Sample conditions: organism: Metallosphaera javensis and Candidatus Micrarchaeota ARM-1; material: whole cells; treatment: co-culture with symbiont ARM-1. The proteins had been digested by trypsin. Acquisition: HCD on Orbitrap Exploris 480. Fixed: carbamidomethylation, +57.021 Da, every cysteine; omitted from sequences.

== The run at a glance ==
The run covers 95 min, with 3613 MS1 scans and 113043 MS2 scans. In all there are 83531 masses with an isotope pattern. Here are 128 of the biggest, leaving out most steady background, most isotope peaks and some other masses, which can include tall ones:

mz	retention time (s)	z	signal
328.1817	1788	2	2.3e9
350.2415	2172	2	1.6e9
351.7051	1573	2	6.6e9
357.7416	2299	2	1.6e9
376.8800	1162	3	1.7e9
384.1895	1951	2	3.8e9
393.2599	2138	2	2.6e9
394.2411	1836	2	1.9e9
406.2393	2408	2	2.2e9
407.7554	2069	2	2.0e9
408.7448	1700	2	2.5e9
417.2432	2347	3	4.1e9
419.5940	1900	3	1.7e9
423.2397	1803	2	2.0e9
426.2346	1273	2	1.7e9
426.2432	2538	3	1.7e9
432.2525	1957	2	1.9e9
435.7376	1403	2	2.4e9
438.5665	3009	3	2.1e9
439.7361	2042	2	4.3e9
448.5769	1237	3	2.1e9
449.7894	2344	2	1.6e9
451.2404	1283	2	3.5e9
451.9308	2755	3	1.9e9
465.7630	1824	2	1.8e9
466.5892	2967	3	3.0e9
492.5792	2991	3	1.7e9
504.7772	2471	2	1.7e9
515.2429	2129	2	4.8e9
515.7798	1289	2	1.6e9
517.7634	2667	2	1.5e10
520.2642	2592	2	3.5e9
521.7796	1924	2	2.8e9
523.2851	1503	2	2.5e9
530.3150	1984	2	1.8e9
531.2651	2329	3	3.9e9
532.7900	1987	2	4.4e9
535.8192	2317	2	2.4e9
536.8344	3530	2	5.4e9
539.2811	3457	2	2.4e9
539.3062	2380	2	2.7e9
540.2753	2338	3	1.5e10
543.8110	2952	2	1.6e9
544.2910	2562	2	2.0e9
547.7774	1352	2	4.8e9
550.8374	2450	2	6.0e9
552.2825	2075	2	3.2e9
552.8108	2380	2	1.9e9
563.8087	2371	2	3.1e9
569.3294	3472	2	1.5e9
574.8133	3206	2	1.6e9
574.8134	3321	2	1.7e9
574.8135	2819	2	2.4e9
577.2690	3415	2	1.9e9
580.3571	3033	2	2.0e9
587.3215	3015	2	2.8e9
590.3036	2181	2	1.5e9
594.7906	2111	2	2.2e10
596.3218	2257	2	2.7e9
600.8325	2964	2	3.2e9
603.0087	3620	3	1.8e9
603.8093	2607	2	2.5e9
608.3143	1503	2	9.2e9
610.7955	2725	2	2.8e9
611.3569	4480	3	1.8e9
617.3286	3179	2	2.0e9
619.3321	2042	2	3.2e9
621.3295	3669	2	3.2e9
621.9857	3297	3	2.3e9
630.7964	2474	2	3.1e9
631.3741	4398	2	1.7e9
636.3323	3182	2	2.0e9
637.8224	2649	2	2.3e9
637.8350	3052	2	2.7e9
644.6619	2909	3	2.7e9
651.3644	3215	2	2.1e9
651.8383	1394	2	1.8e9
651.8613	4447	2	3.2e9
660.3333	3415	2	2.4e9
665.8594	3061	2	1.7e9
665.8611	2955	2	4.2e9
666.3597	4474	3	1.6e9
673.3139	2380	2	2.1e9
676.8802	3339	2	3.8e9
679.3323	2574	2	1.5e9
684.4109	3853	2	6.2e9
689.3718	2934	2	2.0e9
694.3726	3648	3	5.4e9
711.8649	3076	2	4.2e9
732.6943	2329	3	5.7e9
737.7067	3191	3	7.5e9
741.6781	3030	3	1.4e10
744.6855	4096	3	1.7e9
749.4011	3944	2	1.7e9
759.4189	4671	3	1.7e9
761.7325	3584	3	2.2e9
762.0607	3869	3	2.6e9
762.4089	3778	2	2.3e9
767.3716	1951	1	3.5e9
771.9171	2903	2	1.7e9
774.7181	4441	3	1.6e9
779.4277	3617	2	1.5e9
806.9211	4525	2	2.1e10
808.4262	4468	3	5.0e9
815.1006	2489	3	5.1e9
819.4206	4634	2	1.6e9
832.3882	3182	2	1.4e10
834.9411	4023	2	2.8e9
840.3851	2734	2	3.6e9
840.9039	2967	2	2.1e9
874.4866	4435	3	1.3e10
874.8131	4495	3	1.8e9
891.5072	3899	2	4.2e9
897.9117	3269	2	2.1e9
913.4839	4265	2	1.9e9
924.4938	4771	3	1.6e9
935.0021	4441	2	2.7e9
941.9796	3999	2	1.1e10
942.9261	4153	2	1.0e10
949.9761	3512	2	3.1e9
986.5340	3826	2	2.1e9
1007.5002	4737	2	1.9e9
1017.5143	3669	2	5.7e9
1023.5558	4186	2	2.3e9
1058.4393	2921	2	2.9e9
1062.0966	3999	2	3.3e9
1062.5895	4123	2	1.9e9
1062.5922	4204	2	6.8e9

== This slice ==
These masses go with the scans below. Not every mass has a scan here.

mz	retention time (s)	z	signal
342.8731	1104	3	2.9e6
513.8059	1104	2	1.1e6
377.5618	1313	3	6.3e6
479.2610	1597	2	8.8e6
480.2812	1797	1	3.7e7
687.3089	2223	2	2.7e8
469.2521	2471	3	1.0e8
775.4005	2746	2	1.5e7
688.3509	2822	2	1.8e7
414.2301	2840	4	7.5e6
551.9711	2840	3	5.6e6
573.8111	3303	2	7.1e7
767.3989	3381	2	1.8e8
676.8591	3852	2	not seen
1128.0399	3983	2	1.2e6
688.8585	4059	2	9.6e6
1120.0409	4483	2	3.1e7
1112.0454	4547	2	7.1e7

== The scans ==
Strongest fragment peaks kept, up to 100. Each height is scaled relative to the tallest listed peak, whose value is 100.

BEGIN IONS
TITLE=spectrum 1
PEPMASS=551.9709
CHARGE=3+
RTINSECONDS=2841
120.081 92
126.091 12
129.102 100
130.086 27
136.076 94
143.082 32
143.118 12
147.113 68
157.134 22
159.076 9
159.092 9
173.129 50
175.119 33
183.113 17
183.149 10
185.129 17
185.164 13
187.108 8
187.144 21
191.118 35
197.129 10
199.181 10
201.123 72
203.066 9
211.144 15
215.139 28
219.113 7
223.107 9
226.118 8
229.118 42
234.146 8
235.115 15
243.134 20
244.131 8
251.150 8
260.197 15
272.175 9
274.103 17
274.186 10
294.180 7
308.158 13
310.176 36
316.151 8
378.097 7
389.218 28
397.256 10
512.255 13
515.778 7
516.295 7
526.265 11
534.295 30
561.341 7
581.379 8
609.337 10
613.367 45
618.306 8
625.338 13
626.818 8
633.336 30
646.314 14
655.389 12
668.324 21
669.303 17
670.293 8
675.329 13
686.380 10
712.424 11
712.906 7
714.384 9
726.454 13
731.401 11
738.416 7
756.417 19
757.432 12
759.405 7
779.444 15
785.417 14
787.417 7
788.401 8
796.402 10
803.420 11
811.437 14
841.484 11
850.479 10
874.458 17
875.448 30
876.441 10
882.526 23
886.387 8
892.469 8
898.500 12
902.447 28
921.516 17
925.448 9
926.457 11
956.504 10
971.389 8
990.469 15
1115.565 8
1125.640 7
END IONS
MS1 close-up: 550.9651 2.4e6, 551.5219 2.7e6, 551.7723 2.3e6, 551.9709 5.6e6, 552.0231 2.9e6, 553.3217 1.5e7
Top candidate: AASDALDKGLMAIHIK (0.90)
Peak annotations:
mz,ion
147.113,y1
260.197,y2
397.256,y3
581.379,y5
712.424,y6
882.526,y8
1125.640,y10
655.389,y12++
712.906,y13++
756.417,y14++
143.082,b2
129.102,y1-H2O
130.086,y1-NH3
Probably co-isolated: RFTIDYELENEVK [z=3] - y5 618.306, b5 633.336, b6 796.402, b7 925.448

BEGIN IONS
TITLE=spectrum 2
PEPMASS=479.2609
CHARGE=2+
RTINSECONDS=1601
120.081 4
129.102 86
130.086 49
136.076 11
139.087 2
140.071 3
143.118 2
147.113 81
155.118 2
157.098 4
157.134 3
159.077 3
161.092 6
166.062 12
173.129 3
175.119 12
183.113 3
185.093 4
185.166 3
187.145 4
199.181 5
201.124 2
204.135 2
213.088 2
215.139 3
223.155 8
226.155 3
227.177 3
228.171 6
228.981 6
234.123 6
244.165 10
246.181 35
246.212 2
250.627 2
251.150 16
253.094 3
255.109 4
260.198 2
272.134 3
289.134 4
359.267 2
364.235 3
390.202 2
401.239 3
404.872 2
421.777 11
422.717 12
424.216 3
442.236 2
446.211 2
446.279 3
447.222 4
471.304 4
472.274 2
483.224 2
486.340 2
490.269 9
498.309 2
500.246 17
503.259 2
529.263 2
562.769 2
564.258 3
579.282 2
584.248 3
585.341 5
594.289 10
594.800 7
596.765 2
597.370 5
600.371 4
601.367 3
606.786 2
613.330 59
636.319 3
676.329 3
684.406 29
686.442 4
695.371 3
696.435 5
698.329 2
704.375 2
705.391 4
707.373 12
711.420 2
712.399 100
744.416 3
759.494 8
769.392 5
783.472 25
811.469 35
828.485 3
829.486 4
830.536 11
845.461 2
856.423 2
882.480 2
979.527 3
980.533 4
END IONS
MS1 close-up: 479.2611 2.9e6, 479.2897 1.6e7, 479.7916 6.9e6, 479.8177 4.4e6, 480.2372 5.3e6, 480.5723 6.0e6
Top candidate: IHLFGNEK (0.99)
Peak annotations:
mz,ion
147.113,y1
390.202,y3
447.222,y4
594.289,y5
707.373,y6
422.717,y7++
251.150,b2
364.235,b3
129.102,y1-H2O
130.086,y1-NH3
289.134,y5-NH3++
223.155,a2
120.081,imm(F)
Probably co-isolated: KASSIILVK [z=2] - y2 246.181, y3 359.267, b6 600.371, y7 759.494, y8 830.536

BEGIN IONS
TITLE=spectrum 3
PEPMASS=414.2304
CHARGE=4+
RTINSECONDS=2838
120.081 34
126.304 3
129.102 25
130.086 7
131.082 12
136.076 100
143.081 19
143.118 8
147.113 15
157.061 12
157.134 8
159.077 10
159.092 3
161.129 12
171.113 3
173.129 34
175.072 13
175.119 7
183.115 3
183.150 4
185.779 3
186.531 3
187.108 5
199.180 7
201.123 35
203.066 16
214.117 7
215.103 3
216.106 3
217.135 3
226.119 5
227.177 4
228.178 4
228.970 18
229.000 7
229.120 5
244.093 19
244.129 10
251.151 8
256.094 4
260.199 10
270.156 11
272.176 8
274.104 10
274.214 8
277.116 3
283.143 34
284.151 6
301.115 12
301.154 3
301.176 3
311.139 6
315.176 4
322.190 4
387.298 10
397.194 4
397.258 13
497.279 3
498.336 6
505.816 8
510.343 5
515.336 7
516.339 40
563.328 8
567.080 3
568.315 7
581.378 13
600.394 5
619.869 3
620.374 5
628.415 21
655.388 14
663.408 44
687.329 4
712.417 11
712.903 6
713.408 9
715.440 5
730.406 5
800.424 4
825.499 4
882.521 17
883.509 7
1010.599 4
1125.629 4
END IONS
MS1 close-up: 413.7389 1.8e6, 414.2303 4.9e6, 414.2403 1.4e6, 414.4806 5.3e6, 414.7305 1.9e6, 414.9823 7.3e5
The same neutral mass as scan 1, in a different charge state and at about the same time. Shared peaks include that scan's y2, y3, y5, y6, y8, y10, y12++ and y13++.
Top candidate: AASDALDKGLMAIHIK (0.99)
Peak annotations:
mz,ion
147.113,y1
260.199,y2
397.258,y3
510.343,y4
581.378,y5
712.417,y6
825.499,y7
882.521,y8
505.816,y9++
1125.629,y10
563.328,y10++
619.869,y11++
655.388,y12++
712.903,y13++
143.081,b2
129.102,y1-H2O
130.086,y1-NH3
620.374,y11++ isotope
713.408,y13++ isotope

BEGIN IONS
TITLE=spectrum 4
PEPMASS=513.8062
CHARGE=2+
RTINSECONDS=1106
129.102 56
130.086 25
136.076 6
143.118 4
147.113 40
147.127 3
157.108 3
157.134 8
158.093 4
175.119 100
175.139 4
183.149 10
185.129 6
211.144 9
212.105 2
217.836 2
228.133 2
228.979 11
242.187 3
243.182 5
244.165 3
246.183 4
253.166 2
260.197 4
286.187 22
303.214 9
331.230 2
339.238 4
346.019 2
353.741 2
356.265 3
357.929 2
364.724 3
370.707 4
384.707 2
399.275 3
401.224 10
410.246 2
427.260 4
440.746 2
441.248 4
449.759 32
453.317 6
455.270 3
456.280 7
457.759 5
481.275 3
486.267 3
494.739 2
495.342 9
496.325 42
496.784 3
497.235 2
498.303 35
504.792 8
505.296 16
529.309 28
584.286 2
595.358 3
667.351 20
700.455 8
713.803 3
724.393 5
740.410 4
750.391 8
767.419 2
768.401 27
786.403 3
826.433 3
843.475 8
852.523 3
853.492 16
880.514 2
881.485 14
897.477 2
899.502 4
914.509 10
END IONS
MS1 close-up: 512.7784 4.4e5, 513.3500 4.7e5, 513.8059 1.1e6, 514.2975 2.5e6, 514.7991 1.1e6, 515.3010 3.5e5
Top candidate: RLLDPERK (0.80)
Peak annotations:
mz,ion
147.113,y1
303.214,y2
529.309,y4
498.303,b4
595.358,b5
724.393,b6
880.514,b7
440.746,b7++
129.102,y1-H2O
130.086,y1-NH3
286.187,y2-NH3
370.707,y6-NH3++
853.492,y7-NH3
253.166,b2-NH3
481.275,b4-NH3
504.792,precursor-H2O++
505.296,precursor-NH3++

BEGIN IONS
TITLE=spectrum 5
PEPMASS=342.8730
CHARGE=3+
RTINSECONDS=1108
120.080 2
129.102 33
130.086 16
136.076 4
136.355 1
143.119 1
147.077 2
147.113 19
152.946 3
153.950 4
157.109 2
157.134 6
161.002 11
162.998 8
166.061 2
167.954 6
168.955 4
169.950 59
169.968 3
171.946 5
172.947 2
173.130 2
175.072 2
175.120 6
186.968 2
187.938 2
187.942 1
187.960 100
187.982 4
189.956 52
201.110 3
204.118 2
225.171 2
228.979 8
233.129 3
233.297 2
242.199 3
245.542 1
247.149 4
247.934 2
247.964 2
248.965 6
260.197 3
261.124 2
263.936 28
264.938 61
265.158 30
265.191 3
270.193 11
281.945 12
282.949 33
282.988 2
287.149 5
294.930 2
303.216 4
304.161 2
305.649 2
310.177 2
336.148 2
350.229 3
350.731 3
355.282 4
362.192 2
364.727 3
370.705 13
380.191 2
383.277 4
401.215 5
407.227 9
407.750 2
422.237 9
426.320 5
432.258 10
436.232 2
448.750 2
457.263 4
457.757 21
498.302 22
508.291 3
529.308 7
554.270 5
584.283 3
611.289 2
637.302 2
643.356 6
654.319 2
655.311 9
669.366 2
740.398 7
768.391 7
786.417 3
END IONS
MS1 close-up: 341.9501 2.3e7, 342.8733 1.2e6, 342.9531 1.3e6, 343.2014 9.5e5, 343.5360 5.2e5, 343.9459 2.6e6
Top candidate: RLLDPERK (0.99)
Peak annotations:
mz,ion
147.113,y1
303.216,y2
432.258,y3
529.308,y4
265.158,y4++
270.193,b2
383.277,b3
498.302,b4
129.102,y1-H2O
130.086,y1-NH3
740.398,y6-NH3
370.705,y6-NH3++
242.199,a2
355.282,a3

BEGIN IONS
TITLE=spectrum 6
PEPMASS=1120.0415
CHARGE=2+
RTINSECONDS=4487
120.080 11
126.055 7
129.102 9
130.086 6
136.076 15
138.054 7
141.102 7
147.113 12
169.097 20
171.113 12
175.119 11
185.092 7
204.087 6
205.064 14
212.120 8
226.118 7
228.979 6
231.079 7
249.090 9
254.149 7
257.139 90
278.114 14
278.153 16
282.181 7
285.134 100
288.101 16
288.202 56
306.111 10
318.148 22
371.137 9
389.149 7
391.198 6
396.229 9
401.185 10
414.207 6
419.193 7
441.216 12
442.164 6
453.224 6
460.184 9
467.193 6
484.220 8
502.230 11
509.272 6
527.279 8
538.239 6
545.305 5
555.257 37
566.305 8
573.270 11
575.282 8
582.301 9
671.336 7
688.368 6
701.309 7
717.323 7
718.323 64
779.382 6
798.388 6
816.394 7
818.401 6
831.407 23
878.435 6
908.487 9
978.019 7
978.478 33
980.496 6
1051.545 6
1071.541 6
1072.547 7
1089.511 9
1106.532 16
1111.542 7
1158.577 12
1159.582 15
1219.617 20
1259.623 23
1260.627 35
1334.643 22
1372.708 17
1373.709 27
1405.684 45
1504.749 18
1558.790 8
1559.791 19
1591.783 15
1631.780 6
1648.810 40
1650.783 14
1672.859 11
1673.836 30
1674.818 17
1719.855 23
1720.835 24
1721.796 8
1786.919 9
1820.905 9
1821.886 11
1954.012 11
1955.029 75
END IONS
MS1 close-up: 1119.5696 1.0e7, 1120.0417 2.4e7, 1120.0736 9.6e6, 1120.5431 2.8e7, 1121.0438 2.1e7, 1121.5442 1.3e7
Top candidate: IGM(ox)TTAGSVADLQFIYNYMK (0.99)
Peak annotations:
mz,ion
147.113,y1
278.153,y2
441.216,y3
555.257,y4
718.323,y5
831.407,y6
978.478,y7
1106.532,y8
1219.617,y9
1334.643,y10
1405.684,y11
1504.749,y12
1591.783,y13
1648.810,y14
1719.855,y15
171.113,b2
318.148,b3
419.193,b4
129.102,y1-H2O
130.086,y1-NH3
1089.511,y8-NH3
1631.780,y14-NH3
254.149,b3-CH4SO
401.185,b4-H2O
502.230,b5-H2O
527.279,b6-CH4SO
573.270,b6-H2O
671.336,b8-CH4SO
717.323,b8-H2O
816.394,b9-H2O
391.198,a4
288.101,internal GM(ox)T-H2O
306.111,internal GM(ox)T
120.080,imm(F)
136.076,imm(Y)

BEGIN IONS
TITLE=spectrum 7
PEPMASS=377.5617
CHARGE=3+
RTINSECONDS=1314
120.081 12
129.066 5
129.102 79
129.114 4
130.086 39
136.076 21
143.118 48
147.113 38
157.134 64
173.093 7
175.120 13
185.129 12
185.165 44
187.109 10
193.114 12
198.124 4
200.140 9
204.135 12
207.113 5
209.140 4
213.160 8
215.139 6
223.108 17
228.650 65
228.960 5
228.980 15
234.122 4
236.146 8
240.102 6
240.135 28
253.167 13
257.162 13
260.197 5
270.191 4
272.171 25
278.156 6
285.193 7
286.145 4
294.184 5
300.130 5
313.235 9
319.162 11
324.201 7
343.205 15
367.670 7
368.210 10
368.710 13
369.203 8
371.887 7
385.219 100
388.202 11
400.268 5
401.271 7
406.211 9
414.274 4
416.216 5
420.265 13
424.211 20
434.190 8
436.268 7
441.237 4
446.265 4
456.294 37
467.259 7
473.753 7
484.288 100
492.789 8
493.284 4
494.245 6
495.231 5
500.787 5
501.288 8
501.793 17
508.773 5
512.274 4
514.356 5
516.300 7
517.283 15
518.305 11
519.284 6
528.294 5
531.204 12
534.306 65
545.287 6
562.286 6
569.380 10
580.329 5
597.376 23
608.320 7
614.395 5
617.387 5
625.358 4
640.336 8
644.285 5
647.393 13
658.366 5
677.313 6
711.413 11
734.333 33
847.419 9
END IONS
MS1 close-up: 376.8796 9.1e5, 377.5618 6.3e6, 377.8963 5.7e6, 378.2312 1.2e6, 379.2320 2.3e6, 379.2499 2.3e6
Top candidate: LRDVLNK(me)MK (0.90)
Peak annotations:
mz,ion
147.113,y1
278.156,y2
420.265,y3
534.306,y4
647.393,y5
324.201,y5++
270.191,b2
385.219,b3
193.114,b3++
484.288,b4
597.376,b5
711.413,b6
492.789,b8++
129.102,y1-H2O
130.086,y1-NH3
516.300,y4-H2O
517.283,y4-NH3
500.787,y8-NH3++
253.167,b2-NH3
467.259,b4-NH3
456.294,a4
569.380,a5
371.887,precursor-NH3+++
388.202,internal NK(me)M
501.288,internal LNK(me)M
129.114,imm(R)

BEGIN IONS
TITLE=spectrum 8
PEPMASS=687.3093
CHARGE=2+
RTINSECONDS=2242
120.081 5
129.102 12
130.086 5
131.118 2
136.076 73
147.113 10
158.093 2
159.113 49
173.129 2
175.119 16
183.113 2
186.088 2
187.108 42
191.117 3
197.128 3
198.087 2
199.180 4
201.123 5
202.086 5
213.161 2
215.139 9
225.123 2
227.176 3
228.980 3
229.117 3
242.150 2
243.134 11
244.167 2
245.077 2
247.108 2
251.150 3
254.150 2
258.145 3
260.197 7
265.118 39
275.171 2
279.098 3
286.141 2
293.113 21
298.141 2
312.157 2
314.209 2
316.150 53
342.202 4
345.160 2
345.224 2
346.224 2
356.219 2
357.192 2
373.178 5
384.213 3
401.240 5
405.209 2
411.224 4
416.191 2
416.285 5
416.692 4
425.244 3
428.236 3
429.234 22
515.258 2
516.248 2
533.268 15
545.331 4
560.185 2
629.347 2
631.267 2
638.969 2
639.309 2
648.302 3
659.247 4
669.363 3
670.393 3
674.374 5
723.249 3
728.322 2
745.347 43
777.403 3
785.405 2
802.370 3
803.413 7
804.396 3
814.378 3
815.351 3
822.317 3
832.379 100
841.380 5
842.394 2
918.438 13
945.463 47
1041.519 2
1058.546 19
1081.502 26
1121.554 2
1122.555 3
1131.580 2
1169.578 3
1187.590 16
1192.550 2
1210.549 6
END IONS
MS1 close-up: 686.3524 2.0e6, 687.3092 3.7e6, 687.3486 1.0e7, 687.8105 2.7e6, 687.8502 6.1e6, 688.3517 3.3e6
Top candidate: YEYDEEEGVIK (0.99)
Peak annotations:
mz,ion
147.113,y1
260.197,y2
416.285,y4
545.331,y5
674.374,y6
803.413,y7
918.438,y8
1081.502,y9
1210.549,y10
293.113,b2
129.102,y1-H2O
130.086,y1-NH3
785.405,y7-H2O
265.118,a2
286.141,internal EGV
136.076,imm(Y)

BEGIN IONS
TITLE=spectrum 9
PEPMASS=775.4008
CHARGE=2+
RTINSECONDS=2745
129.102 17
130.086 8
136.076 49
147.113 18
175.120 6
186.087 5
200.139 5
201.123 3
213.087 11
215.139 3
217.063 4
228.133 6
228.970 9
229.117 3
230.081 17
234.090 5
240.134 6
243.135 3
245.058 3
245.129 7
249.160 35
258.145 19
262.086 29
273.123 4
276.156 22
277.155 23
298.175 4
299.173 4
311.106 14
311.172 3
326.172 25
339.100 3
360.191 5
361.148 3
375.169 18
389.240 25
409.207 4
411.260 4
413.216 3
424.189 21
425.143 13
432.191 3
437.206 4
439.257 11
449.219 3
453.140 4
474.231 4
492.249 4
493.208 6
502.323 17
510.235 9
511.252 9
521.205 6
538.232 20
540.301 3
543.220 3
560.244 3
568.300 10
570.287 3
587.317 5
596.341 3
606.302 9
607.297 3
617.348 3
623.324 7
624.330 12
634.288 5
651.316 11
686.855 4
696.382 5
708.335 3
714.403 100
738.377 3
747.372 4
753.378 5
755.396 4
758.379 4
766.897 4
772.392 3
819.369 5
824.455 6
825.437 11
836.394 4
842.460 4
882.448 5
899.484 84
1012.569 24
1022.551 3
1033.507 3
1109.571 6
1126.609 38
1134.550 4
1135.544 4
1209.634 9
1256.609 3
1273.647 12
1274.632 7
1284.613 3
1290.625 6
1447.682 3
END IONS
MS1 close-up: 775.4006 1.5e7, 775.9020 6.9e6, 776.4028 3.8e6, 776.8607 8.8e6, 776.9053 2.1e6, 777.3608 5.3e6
Top candidate: not identified

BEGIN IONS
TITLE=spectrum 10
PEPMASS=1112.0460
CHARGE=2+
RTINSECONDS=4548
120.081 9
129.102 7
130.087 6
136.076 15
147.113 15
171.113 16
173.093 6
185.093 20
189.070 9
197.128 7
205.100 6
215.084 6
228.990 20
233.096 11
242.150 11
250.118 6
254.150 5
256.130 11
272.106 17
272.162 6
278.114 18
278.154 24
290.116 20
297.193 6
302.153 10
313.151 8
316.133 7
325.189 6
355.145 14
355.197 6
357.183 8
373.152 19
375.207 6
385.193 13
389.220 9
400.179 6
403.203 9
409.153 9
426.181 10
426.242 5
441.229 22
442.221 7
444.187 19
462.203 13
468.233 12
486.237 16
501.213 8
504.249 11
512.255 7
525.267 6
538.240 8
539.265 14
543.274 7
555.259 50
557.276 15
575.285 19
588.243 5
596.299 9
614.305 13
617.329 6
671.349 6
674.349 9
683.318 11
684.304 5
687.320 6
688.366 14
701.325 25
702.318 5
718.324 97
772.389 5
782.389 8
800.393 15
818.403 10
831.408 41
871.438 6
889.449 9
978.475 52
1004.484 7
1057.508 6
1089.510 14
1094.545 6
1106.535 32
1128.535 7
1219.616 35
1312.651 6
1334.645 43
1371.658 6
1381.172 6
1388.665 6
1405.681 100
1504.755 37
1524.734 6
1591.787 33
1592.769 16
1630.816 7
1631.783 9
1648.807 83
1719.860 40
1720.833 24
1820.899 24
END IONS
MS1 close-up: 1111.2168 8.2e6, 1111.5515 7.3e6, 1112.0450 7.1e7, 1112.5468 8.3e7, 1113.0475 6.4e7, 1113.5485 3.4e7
Relative to scan 6, this peptide measures about 15.99 Da lighter. The peaks in common include scan 6's y8, y9, y10, y11, y12, y13, y14 and y15. Shifted by that mass: scan 6's b3 to 302.153, b4 to 403.203.
Top candidate: IGMTTAGSVADLQFIYNYMK (0.99)
Peak annotations:
mz,ion
147.113,y1
278.154,y2
555.259,y4
718.324,y5
831.408,y6
978.475,y7
1106.535,y8
1219.616,y9
1334.645,y10
1405.681,y11
1504.755,y12
1591.787,y13
1648.807,y14
1719.860,y15
1820.899,y16
171.113,b2
302.153,b3
403.203,b4
504.249,b5
575.285,b6
818.403,b9
889.449,b10
1004.484,b11
129.102,y1-H2O
130.087,y1-NH3
538.240,y4-NH3
1089.510,y8-NH3
1388.665,y11-NH3
1630.816,y14-H2O
1631.783,y14-NH3
385.193,b4-H2O
486.237,b5-H2O
557.276,b6-H2O
614.305,b7-H2O
701.325,b8-H2O
800.393,b9-H2O
871.438,b10-H2O
375.207,a4
173.093,internal TA
189.070,internal GM
205.100,internal MT-CO
215.084,internal MT-H2O
233.096,internal MT
242.150,internal LQ
250.118,internal YN-CO
272.106,internal GMT-H2O
278.114,internal YN
290.116,internal GMT
389.220,internal LQF
409.153,internal NYM
120.081,imm(F)
136.076,imm(Y)

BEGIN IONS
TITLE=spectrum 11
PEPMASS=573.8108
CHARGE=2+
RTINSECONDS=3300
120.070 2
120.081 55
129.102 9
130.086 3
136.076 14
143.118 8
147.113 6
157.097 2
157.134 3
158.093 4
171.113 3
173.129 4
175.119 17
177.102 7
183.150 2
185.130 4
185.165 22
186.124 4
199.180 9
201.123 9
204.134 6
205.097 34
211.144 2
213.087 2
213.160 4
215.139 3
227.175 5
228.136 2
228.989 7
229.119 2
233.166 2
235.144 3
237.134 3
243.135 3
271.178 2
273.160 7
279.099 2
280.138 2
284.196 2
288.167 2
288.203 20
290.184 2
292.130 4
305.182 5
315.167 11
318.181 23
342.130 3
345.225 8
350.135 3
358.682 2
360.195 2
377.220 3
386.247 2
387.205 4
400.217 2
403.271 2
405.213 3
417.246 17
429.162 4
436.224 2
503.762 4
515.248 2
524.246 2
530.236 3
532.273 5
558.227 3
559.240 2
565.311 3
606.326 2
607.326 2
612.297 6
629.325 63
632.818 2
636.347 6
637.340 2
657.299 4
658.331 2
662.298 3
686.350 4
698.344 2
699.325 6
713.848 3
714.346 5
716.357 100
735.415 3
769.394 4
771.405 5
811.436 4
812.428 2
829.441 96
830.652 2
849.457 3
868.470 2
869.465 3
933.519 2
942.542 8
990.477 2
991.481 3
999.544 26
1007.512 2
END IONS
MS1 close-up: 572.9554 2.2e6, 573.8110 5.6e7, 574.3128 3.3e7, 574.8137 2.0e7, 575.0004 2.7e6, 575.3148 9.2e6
Top candidate: FGILSPDEIR (0.99)
Peak annotations:
mz,ion
175.119,y1
288.203,y2
417.246,y3
532.273,y4
629.325,y5
315.167,y5++
716.357,y6
358.682,y6++
829.441,y7
999.544,y9
205.097,b2
318.181,b3
158.093,y1-NH3
271.178,y2-NH3
400.217,y3-NH3
515.248,y4-NH3
612.297,y5-NH3
698.344,y6-H2O
699.325,y6-NH3
811.436,y7-H2O
177.102,a2
290.184,a3
143.118,internal GI-CO
171.113,internal GI
173.129,internal LS-CO
199.180,internal IL-CO
201.123,internal LS
213.087,internal PD
215.139,internal EI-CO
227.175,internal IL
243.135,internal EI
284.196,internal GIL
342.130,internal PDE
429.162,internal SPDE
120.081,imm(F)

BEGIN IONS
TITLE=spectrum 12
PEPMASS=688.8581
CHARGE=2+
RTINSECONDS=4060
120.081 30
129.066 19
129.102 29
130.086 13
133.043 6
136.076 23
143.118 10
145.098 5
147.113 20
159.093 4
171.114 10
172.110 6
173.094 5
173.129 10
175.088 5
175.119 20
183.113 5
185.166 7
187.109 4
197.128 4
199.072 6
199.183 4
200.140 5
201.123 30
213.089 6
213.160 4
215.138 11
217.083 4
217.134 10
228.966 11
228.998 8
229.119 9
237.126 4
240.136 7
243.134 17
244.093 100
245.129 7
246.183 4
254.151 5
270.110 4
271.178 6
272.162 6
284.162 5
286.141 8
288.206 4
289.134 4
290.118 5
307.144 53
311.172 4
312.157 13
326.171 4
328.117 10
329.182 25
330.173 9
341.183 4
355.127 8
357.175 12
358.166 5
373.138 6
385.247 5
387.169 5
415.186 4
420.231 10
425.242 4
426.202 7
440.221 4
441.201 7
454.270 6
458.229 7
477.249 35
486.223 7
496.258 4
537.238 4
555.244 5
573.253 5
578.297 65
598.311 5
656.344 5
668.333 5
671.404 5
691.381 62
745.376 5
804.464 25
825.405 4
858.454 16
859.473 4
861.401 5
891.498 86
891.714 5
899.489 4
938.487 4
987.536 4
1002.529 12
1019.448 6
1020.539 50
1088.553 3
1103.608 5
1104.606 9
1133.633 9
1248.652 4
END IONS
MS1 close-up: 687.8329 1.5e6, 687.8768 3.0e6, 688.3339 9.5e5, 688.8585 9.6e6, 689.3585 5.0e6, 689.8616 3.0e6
Top candidate: AGDLESIITGLCK (0.99)
Peak annotations:
mz,ion
147.113,y1
307.144,y2
420.231,y3
477.249,y4
578.297,y5
691.381,y6
804.464,y7
891.498,y8
1020.539,y9
1133.633,y10
1248.652,y11
129.066,b2
244.093,b3
357.175,b4
486.223,b5
573.253,b6
129.102,y1-H2O
130.086,y1-NH3
289.134,y2-H2O
290.118,y2-NH3
1002.529,y9-H2O
555.244,b6-H2O
329.182,a4
143.118,internal GL-CO
171.114,internal GL
173.129,internal SI-CO
183.113,internal SI-H2O
197.128,internal IT-H2O
199.072,internal ES-H2O
201.123,internal SI
215.138,internal IT
217.083,internal ES
229.119,internal DL
243.134,internal LE
254.151,internal ITG-H2O
272.162,internal ITG
286.141,internal GDL
385.247,internal IITG
415.186,internal GDLE
133.043,imm(C(cam))

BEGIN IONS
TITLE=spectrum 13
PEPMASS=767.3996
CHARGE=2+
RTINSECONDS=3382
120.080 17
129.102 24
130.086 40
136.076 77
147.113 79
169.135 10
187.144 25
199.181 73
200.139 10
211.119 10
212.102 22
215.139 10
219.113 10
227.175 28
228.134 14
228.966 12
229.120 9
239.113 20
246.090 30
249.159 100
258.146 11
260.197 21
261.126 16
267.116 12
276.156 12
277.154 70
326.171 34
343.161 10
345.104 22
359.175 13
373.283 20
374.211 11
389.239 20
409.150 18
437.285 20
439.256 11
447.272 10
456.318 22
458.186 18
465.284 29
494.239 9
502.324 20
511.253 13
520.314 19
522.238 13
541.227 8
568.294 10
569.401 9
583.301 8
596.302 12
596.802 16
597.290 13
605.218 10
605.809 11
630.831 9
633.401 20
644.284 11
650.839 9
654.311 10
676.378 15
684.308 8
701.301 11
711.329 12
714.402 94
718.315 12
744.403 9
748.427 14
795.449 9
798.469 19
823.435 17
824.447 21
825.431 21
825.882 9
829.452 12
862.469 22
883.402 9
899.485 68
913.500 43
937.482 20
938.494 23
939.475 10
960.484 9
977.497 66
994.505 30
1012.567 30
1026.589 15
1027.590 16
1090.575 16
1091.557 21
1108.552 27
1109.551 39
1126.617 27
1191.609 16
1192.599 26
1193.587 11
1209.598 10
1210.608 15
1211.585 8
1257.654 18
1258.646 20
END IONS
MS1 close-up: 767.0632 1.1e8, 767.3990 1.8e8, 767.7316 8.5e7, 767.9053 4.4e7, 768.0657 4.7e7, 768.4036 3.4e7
Top candidate: no peptide assigned

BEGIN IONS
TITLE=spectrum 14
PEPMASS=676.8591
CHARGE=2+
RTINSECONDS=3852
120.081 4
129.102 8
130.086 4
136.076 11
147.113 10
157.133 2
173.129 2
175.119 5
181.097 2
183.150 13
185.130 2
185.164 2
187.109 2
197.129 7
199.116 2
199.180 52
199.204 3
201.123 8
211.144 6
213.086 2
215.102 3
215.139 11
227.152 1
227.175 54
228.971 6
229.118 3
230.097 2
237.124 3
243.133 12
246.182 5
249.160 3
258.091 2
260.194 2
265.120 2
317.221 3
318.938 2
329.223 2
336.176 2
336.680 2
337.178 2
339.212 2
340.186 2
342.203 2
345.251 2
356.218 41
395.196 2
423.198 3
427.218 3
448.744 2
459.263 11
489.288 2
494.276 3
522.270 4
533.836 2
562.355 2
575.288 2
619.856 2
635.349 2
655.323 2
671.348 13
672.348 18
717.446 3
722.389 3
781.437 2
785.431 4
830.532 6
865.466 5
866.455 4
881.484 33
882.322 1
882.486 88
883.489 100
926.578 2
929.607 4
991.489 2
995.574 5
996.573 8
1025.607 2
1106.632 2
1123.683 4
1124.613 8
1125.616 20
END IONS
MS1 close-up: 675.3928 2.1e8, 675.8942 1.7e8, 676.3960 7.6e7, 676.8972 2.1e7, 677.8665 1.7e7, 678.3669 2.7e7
Top candidate: unassigned

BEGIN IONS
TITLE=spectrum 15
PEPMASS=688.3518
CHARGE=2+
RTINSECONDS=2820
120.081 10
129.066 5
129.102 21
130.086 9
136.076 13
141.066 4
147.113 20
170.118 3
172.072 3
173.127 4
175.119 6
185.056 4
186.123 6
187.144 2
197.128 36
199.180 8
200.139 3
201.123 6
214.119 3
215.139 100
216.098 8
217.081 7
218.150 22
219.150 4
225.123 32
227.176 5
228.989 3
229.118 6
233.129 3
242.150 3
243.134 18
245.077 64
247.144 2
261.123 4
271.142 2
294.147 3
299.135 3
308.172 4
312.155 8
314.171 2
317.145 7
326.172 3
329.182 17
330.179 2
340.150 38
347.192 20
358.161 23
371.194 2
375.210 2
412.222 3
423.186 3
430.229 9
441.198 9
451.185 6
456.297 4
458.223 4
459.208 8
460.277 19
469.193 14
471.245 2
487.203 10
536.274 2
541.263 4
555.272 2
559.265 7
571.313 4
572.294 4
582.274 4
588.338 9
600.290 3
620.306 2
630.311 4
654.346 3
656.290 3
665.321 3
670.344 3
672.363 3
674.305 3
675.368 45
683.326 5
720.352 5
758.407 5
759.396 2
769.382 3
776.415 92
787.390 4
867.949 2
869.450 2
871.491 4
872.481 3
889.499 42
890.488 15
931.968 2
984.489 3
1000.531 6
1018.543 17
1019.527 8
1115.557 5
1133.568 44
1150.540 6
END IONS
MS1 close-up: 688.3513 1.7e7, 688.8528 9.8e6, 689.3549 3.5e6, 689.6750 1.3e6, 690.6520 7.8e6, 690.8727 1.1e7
Top candidate: none found

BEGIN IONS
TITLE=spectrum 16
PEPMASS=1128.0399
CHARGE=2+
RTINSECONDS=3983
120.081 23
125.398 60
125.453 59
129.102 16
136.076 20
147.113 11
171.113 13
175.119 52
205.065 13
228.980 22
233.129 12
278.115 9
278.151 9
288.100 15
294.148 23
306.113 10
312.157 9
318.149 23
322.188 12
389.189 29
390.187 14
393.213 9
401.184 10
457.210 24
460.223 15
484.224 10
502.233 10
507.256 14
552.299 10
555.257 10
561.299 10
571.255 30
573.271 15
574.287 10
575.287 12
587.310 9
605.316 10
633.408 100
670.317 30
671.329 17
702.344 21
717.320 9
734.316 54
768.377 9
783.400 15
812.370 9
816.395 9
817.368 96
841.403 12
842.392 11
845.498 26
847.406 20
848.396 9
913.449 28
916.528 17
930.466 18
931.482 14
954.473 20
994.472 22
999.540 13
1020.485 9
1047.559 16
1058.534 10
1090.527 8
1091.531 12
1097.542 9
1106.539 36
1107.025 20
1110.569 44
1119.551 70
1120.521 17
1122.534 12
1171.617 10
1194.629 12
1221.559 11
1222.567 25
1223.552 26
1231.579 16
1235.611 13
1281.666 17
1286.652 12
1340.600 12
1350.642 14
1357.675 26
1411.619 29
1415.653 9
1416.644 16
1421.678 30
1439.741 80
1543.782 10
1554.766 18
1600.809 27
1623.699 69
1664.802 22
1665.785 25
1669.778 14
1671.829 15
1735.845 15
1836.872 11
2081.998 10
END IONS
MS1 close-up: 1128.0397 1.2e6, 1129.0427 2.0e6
Compared with scan 6, this peptide measures about 16.00 Da heavier. Shared peaks include that scan's b2, b3 and y1. Shifted by that mass: scan 6's y2 to 294.148, y3 to 457.210, y4 to 571.255, y5 to 734.316, y6 to 847.406.
Top candidate: IGM(ox)TTAGSVADLQFIYNYM(ox)K (0.99)
Peak annotations:
mz,ion
147.113,y1
294.148,y2
457.210,y3
571.255,y4
734.316,y5
847.406,y6
994.472,y7
1122.534,y8
1235.611,y9
1350.642,y10
1421.678,y11
1664.802,y14
1735.845,y15
1836.872,y16
171.113,b2
318.149,b3
129.102,y1-H2O
393.213,y3-CH4SO
507.256,y4-CH4SO
670.317,y5-CH4SO
783.400,y6-CH4SO
1058.534,y8-CH4SO
1171.617,y9-CH4SO
1286.652,y10-CH4SO
1357.675,y11-CH4SO
702.344,y11-H2O++
1543.782,y13-CH4SO
1600.809,y14-CH4SO
401.184,b4-H2O
502.233,b5-H2O
573.271,b6-H2O
717.320,b8-H2O
816.395,b9-H2O
288.100,internal GM(ox)T-H2O
306.113,internal GM(ox)T
120.081,imm(F)
136.076,imm(Y)

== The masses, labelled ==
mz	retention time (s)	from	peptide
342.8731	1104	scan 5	RLLDPERK
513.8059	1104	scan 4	RLLDPERK (uncertain)
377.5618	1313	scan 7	LRDVLNK(me)MK
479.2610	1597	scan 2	IHLFGNEK
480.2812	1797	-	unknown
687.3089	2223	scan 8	YEYDEEEGVIK
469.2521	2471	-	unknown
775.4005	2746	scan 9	unknown
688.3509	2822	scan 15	unknown
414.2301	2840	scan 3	AASDALDKGLMAIHIK
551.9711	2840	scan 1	AASDALDKGLMAIHIK
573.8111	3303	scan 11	FGILSPDEIR
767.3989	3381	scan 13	unknown
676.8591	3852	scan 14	unknown
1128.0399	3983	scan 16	IGM(ox)TTAGSVADLQFIYNYM(ox)K
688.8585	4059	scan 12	AGDLESIITGLCK
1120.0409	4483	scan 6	IGM(ox)TTAGSVADLQFIYNYMK
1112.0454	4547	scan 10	IGMTTAGSVADLQFIYNYMK